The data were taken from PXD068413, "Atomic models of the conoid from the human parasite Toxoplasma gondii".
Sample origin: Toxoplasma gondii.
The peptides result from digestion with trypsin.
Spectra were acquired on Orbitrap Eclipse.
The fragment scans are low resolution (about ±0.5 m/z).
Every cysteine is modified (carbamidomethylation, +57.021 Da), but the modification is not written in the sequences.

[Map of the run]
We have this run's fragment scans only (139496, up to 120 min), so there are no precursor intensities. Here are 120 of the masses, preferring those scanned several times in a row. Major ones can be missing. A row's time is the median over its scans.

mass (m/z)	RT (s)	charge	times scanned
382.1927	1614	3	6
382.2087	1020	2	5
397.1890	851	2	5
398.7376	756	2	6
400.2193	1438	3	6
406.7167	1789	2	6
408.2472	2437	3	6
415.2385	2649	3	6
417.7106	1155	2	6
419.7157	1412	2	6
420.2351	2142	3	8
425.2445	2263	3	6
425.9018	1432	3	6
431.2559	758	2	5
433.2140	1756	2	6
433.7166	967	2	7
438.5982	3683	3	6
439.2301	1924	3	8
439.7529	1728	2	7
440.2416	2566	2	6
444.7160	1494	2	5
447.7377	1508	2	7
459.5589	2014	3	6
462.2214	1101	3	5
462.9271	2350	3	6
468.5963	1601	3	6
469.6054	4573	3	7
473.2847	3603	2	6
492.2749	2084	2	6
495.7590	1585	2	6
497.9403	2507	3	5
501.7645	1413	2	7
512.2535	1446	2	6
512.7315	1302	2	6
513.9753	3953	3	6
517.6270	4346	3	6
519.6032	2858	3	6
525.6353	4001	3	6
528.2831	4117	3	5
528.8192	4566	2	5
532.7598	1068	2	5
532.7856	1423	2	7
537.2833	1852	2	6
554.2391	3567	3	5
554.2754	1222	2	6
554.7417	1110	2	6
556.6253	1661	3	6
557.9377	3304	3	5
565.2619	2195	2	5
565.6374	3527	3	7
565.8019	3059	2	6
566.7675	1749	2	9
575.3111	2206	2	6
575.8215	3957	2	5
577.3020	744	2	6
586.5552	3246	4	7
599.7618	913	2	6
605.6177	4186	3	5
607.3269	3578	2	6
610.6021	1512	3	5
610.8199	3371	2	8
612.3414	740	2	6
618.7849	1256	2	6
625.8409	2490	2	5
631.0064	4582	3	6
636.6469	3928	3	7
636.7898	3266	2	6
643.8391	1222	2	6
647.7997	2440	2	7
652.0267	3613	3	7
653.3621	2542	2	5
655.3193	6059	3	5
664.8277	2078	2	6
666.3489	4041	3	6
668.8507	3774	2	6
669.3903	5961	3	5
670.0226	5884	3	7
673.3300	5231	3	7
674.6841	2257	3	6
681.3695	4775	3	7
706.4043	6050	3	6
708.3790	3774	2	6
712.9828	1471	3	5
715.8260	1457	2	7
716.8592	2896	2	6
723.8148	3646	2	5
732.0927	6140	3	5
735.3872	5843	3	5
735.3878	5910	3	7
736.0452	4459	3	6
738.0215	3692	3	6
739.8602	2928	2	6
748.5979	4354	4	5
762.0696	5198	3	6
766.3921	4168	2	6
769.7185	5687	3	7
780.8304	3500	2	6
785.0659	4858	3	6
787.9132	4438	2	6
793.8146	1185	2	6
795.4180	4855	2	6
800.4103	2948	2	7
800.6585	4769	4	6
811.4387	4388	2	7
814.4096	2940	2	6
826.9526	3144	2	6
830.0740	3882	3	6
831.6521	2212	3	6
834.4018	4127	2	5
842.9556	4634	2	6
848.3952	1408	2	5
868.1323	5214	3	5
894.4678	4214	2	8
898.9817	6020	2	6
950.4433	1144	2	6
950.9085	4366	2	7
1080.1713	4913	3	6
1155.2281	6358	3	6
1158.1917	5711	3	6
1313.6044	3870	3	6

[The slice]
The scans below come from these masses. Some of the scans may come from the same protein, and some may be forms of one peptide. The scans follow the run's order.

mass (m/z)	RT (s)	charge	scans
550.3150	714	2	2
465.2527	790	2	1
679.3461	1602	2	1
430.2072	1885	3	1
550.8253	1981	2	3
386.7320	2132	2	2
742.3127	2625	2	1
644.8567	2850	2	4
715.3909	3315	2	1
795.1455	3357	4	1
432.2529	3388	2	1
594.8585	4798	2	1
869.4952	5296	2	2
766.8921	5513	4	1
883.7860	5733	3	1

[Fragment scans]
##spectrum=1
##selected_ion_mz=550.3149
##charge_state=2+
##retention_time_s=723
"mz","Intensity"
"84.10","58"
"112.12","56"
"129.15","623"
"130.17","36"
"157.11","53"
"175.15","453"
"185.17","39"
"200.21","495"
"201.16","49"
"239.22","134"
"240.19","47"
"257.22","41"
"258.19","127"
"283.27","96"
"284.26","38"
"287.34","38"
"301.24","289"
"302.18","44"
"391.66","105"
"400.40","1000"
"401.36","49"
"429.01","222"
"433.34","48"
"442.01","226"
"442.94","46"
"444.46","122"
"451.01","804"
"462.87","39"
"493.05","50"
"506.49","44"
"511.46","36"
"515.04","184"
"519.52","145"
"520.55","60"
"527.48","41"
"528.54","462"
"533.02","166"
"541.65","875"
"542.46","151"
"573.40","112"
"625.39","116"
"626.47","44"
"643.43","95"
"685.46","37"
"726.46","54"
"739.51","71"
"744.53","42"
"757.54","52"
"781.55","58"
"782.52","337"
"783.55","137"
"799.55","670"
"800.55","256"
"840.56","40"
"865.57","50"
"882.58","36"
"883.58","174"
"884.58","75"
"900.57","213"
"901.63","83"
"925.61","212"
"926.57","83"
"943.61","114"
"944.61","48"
What it could be:
  AKTPEEIRR (99%)
Ions assigned:
ion	m/z
y1-H2O	157.11
y1	175.15
b2	200.21
b3-H2O	283.27
y4(2+)	287.34
b3	301.24
y6(2+)	400.40
y7-H2O(2+)	442.01
y3	444.46
y7(2+)	451.01
y8(2+)	515.04
b5	527.48
precursor-H2O(2+)	541.65
y4	573.40
y5-NH3	685.46
y6-H2O	781.55
y6-NH3	782.52
y6-NH3 iso1	783.55
y6	799.55
y6 iso1	800.55
y7-H2O	882.58
y7-NH3	883.58
y7-NH3 iso1	884.58
y7	900.57
y7 iso1	901.63
b8	925.61
b8 iso1	926.57

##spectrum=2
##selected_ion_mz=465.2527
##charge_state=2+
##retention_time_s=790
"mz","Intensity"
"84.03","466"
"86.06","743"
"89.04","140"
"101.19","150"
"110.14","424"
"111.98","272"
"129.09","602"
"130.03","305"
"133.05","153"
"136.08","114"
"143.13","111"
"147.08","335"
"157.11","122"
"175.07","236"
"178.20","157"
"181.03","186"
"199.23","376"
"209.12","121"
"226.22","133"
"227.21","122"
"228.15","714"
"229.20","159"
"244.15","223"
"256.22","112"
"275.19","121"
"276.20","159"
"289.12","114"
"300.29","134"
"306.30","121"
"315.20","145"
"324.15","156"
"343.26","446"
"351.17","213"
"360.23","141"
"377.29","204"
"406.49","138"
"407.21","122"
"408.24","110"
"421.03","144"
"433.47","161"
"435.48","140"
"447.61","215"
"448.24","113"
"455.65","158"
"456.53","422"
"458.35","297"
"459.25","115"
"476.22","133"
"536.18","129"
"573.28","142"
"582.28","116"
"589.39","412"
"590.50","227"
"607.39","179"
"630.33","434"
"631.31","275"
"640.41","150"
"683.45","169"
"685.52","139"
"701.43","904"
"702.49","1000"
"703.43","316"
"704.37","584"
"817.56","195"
What it could be: no reliable match

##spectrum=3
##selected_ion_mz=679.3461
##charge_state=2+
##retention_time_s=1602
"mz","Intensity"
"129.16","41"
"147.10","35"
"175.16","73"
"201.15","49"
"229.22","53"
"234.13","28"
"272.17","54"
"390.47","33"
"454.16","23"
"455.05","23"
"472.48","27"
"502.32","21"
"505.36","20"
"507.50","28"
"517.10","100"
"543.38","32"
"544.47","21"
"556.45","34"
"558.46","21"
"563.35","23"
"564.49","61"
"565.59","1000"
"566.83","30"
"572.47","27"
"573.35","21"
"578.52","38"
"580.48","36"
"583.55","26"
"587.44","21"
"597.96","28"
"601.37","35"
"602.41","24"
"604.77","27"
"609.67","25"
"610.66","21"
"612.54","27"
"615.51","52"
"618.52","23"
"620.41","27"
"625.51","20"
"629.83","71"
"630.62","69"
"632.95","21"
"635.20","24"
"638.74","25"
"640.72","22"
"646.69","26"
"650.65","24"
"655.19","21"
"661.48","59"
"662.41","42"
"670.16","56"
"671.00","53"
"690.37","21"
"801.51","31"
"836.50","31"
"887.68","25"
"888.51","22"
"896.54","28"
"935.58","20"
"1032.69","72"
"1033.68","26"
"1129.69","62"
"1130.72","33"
What it could be:
  VEPPVEESTGVSK (99%)
Ions assigned:
ion	m/z
y1	147.10
a2	201.15
b2	229.22
y2	234.13
y4	390.47
y10(2+)	517.10
y11(2+)	565.59
y6	578.52
y8	836.50
y9	935.58
y10	1032.69
y10 iso1	1033.68
y11	1129.69
y11 iso1	1130.72

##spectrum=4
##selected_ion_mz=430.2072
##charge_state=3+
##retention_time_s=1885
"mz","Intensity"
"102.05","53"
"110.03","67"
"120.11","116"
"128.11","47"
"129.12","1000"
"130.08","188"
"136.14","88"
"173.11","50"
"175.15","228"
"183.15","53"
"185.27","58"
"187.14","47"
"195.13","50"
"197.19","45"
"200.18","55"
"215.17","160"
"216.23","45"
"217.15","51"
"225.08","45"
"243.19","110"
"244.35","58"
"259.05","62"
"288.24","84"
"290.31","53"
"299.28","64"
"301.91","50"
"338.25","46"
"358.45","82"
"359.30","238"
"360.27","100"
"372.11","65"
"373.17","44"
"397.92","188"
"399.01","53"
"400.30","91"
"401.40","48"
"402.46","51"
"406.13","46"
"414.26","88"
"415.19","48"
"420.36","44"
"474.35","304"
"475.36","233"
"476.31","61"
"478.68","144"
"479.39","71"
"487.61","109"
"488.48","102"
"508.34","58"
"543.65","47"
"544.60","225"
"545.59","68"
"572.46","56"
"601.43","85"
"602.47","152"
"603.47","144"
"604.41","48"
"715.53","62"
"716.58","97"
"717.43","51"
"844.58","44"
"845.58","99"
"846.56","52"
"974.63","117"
What it could be: no reliable match

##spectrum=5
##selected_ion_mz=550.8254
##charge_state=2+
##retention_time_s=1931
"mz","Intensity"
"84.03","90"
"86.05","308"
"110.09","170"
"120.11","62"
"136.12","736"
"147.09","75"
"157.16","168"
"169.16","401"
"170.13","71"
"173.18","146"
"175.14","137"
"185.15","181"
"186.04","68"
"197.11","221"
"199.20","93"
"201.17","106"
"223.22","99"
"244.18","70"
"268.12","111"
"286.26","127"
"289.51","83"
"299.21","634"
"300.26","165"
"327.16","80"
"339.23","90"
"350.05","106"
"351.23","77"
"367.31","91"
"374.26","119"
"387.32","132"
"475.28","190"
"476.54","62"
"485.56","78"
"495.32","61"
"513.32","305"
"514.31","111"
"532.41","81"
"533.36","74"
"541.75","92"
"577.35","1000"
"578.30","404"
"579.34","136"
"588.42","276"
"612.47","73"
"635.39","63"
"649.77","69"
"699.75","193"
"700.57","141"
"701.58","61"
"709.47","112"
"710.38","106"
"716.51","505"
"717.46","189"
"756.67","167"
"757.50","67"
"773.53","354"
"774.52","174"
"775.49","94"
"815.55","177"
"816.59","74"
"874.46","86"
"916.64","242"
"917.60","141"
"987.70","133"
What it could be:
  IATVQLTAQR (99%)
Ions assigned:
ion	m/z
a2 or y1-H2O	157.16
y1	175.14
b2	185.15
b3	286.26
b4-H2O	367.31
y3	374.26
y4	475.28
b5-H2O	495.32
b5	513.32
b5 iso1	514.31
precursor-H2O(2+)	541.75
y5	588.42
b7-H2O	709.47
y6	716.51
y6 iso1	717.46
y7	815.55
y7 iso1	816.59
y8	916.64
y8 iso1	917.60
y9	987.70

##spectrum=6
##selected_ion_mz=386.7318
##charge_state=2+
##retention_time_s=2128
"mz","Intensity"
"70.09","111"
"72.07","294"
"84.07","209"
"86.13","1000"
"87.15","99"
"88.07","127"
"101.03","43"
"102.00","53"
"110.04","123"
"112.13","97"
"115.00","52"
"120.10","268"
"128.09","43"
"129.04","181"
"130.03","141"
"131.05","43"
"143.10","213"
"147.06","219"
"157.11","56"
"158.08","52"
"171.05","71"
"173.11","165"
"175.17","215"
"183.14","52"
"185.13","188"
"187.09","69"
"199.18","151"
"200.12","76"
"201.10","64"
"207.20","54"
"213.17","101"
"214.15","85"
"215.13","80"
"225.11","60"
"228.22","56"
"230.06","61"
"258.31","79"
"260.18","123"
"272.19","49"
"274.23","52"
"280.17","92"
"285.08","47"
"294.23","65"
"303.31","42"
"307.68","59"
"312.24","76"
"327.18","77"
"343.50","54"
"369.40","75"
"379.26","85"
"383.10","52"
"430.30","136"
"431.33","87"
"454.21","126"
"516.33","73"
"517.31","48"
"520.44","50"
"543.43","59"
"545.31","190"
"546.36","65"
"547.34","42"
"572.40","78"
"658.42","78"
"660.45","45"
What it could be: none found

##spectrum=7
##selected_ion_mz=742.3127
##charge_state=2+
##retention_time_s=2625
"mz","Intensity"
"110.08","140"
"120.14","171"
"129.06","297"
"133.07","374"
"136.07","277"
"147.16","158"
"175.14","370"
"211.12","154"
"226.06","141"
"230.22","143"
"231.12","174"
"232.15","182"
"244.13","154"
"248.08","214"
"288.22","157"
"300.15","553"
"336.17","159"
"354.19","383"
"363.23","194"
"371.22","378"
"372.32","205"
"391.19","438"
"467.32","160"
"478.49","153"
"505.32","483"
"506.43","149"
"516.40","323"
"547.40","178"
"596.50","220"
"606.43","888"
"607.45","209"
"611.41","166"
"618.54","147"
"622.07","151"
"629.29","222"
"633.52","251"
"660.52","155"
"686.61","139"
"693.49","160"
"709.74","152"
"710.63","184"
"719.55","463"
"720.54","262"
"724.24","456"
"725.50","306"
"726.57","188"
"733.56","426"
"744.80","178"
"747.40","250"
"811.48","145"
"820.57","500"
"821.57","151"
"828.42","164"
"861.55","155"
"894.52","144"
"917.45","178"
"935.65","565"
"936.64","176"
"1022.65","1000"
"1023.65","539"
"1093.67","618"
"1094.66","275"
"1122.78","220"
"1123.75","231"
What it could be:
  DDCASDTITGCIR (99%)
Ions assigned:
ion	m/z
y1	175.14
b2	231.12
y2	288.22
a3	363.23
b3	391.19
y4	505.32
y4 iso1	506.43
y10(2+)	547.40
y5	606.43
y5 iso1	607.45
y6	719.55
y6 iso1	720.54
precursor-H2O(2+)	733.56
b7-H2O	747.40
y7	820.57
y7 iso1	821.57
y8	935.65
y8 iso1	936.64
y9	1022.65
y9 iso1	1023.65
y10	1093.67
y10 iso1	1094.66

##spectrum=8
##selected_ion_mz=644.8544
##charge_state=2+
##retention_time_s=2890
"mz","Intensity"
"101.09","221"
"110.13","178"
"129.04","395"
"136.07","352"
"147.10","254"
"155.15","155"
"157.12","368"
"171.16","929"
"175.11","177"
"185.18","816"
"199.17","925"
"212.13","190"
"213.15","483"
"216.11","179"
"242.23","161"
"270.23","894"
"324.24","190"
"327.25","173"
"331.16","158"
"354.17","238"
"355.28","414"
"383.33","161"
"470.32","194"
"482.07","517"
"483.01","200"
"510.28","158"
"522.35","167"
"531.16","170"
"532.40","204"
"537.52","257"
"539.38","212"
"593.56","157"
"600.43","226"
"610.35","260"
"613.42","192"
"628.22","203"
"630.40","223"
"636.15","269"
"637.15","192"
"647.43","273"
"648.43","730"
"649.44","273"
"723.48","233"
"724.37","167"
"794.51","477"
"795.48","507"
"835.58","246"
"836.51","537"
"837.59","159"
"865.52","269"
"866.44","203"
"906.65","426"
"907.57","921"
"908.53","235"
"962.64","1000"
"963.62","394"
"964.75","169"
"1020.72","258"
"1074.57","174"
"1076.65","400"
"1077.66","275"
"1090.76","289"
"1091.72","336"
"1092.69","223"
What it could be:
  LVNPAALQYGSR (99%)
Ions assigned:
ion	m/z
imm(Y)	136.07
y1-H2O	157.12
y1	175.11
a2	185.18
b2	213.15
b3	327.25
y9(2+)	482.07
y5	610.35
precursor-H2O(2+)	636.15
y6	723.48
y7	794.51
y8	865.52
y9	962.64
y9 iso1	963.62
y10	1076.65
y10 iso1	1077.66

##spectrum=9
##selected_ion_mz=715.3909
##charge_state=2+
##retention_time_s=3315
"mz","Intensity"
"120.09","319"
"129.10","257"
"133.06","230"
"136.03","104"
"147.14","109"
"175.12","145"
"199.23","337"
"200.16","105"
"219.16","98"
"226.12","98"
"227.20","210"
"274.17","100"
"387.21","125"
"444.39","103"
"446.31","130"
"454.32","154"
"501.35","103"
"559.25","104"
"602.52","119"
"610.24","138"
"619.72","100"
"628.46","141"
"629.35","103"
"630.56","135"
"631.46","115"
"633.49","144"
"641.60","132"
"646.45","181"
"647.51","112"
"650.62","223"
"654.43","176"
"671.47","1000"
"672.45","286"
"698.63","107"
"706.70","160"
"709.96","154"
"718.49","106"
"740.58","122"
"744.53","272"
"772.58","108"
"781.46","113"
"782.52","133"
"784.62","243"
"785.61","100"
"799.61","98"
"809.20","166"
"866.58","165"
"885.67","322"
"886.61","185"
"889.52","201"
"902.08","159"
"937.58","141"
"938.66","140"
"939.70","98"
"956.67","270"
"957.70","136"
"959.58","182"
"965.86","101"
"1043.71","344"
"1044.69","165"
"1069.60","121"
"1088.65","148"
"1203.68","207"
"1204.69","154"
What it could be:
  LLCSATLPQVEAK (99%)
Ions assigned:
ion	m/z
y1	147.14
a2	199.23
b2	227.20
b3	387.21
y4 or a4	446.31
y11(2+)	602.52
b6-H2O	628.46
b6	646.45
y6-NH3	654.43
y6	671.47
y6 iso1	672.45
precursor-H2O(2+)	706.70
y7	784.62
y7 iso1	785.61
y8	885.67
y8 iso1	886.61
y9	956.67
y9 iso1	957.70
y10	1043.71
y10 iso1	1044.69
y11	1203.68
y11 iso1	1204.69

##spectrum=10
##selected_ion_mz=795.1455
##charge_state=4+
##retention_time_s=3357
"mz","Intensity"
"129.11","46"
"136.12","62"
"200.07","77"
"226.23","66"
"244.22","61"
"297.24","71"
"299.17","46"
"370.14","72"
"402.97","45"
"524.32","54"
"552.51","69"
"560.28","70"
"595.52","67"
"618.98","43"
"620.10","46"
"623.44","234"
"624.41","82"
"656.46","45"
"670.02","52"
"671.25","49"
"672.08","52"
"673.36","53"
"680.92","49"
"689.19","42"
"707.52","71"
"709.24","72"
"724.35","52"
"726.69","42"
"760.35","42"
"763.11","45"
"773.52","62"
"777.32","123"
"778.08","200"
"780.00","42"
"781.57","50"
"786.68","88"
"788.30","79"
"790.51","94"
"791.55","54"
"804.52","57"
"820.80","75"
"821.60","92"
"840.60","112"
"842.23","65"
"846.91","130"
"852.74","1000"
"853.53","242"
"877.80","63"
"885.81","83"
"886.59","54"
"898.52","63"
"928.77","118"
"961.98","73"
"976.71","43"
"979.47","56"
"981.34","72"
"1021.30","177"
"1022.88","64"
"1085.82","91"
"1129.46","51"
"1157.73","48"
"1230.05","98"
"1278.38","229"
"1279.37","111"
What it could be:
  APGVAQVPGSGSEGETISHAGALQGDFQREPK (99%)
Ions assigned:
ion	m/z
y1-H2O	129.11
y2	244.22
b6	524.32
b7	623.44
b7 iso1	624.41
y12(2+)	673.36
b9 or y14(2+)	777.32
y6	804.52
y25(3+)	852.74
y26(3+)	885.81
y19(2+)	1021.30
y20(2+)	1085.82
y22(2+)	1157.73
y24(2+)	1230.05
y25(2+)	1278.38

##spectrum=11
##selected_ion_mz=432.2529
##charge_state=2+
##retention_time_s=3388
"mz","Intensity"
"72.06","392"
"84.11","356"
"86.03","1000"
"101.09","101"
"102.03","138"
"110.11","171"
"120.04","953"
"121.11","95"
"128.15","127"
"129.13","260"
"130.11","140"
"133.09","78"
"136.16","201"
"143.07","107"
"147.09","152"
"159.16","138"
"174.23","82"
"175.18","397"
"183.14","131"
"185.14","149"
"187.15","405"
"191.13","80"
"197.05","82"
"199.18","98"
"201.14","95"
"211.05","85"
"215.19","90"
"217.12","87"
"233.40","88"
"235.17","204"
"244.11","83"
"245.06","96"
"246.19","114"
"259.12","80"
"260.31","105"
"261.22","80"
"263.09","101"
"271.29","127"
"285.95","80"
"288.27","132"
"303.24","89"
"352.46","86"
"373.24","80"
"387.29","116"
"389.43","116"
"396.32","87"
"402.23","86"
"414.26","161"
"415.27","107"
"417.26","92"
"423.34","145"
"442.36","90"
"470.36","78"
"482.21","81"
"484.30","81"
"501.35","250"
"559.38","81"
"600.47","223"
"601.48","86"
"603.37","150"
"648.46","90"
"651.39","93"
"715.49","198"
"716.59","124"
What it could be: none found

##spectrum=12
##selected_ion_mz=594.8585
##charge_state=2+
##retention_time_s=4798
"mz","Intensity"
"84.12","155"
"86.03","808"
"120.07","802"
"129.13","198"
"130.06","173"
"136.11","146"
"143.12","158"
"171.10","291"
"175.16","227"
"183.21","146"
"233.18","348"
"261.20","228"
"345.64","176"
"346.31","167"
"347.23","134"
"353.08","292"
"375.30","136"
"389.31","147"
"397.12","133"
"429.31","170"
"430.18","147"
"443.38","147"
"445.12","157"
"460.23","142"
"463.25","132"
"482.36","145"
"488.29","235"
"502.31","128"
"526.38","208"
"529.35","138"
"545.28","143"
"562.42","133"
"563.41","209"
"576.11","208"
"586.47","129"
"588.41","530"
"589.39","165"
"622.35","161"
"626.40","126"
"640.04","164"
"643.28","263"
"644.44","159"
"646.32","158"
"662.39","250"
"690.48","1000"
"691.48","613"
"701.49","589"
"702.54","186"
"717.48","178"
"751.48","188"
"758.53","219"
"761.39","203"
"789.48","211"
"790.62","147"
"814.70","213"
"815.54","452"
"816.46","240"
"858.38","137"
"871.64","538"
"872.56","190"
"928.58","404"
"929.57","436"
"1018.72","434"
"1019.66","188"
What it could be:
  VAFGLITQALR (99%)
Ions assigned:
ion	m/z
imm(L/I)	86.03
imm(F)	120.07
a2	143.12
b2	171.10
y1	175.16
b4	375.30
b5	488.29
y5	588.41
y5 iso1	589.39
y6	701.49
y7	814.70
y8	871.64
y8 iso1	872.56
y9	1018.72
y9 iso1	1019.66

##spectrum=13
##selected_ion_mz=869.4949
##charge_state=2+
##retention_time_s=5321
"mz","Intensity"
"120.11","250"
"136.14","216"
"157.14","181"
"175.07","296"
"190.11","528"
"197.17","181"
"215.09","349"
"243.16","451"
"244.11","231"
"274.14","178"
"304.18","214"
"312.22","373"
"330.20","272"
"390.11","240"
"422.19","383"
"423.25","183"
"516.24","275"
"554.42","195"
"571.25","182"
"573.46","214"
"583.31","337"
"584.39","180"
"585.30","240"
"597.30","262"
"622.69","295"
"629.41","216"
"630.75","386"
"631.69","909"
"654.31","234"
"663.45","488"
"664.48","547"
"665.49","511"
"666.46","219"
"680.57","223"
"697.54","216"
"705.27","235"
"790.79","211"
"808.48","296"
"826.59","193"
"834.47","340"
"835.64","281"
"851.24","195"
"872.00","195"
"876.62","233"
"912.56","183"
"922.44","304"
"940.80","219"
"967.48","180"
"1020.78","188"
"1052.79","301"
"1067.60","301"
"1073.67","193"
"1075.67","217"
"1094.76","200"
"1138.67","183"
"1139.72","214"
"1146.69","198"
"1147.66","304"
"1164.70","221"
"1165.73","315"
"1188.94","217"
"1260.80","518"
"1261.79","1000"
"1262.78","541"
What it could be:
  VTVLCLEN(+0.98)GAPPILIK (30%)
Ions assigned:
ion	m/z
b5	573.46
y5 or y11(2+)	583.31
y12(2+)	663.45
y6	680.57
y8	808.48
b8-H2O	912.56
y10	1052.79
b11-NH3	1138.67
y11	1165.73

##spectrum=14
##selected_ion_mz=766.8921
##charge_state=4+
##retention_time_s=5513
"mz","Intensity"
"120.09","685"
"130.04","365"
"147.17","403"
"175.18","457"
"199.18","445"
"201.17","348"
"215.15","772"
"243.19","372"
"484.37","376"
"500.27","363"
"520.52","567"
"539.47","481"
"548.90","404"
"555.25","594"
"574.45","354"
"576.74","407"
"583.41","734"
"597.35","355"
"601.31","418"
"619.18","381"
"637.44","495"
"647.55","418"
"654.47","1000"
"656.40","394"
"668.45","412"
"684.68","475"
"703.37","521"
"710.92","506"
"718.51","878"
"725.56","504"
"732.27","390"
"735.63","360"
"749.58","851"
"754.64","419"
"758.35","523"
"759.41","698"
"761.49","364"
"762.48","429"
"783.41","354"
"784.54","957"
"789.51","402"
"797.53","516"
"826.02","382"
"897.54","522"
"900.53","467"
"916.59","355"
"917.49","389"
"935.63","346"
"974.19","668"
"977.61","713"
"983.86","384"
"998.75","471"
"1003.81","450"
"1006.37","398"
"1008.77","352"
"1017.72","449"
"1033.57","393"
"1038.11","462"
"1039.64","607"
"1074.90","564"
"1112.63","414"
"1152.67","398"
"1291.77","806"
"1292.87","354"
What it could be:
  ATRPEELLELLGGSHDLDSNQAAM(+15.99)VLIR (90%)
Ions assigned:
ion	m/z
y1	175.18
b9(2+)	520.52
y5	647.55
y6	718.51
precursor-H2O(4+)	762.48
y7	789.51
b7	797.53
y17(2+)	900.53
b17(2+)	916.59
y8	917.49
b18(2+)	974.19
b19(2+)	1017.72
b9	1039.64
b20(2+)	1074.90
b10	1152.67

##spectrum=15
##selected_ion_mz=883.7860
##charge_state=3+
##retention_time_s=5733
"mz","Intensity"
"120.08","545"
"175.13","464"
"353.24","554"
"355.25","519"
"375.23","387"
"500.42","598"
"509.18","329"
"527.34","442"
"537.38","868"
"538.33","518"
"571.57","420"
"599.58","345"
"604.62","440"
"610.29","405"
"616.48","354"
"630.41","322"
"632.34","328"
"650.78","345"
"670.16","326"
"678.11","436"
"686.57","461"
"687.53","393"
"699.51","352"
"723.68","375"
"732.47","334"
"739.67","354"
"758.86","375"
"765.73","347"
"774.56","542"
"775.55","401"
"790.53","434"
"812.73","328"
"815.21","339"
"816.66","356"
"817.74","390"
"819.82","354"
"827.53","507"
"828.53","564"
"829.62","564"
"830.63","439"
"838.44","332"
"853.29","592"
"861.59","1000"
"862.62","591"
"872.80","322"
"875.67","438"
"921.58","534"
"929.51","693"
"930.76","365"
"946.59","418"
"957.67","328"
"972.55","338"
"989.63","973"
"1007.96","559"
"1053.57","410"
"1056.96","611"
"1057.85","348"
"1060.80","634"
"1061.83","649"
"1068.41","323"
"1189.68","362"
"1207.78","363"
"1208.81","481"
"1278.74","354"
What it could be:
  NAGQTFLLTPEQAAFAQSSAQILSR (90%)
Ions assigned:
ion	m/z
imm(F)	120.08
y1	175.13
y3	375.23
y5	616.48
b12(2+)	650.78
b13(2+)	686.57
y6	687.53
b7	732.47
y14(2+)	739.67
y7	774.56
b8-H2O	827.53
y8	861.59
y8 iso1	862.62
b9	946.59
y9	989.63
y10	1060.80
y11	1207.78
y12	1278.74

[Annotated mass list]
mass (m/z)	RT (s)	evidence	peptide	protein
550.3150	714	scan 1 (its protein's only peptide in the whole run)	AKTPEEIRR	Suppressor of kinetochore protein 1, putative (A0A125YIV5) (rests on one peptide)
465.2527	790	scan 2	unlabelled	-
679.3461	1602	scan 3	VEPPVEESTGVSK	Transmembrane protein (S8G5S4)
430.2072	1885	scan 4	unlabelled	-
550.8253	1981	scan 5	IATVQLTAQR	Transmembrane protein (S8G5S4)
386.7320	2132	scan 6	unlabelled	-
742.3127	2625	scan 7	DDCASDTITGCIR	Transmembrane protein (S8G5S4)
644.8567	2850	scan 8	LVNPAALQYGSR	Transmembrane protein (S8GT06)
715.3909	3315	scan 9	LLCSATLPQVEAK	Transmembrane protein (S8G5S4)
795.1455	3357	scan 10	APGVAQVPGSGSEGETISHAGALQGDFQREPK	Transmembrane protein (S8GT06)
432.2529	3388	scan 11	unlabelled	-
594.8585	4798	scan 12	VAFGLITQALR	SNARE protein (A0A125YV39)
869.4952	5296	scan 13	VTVLCLEN(+0.98)GAPPILIK (only a guess)	Transmembrane protein (S8GT06), if the peptide is right
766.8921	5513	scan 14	ATRPEELLELLGGSHDLDSNQAAM(+15.99)VLIR	-
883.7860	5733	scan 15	NAGQTFLLTPEQAAFAQSSAQILSR	Utp11 (S8F4T2)

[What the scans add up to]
- Scans 3, 5, 7 and 9: 4 peptides of Transmembrane protein (TGME49_225330, S8G5S4). These scans cover residues 228-240, 463-472 and 568-593 of its 699 residues.
- Scans 8 and 10: 2 peptides of Transmembrane protein (TGME49_254470, S8GT06). These scans cover residues 428-459 and 639-650 of its 732 residues. Scan 13 may belong here too.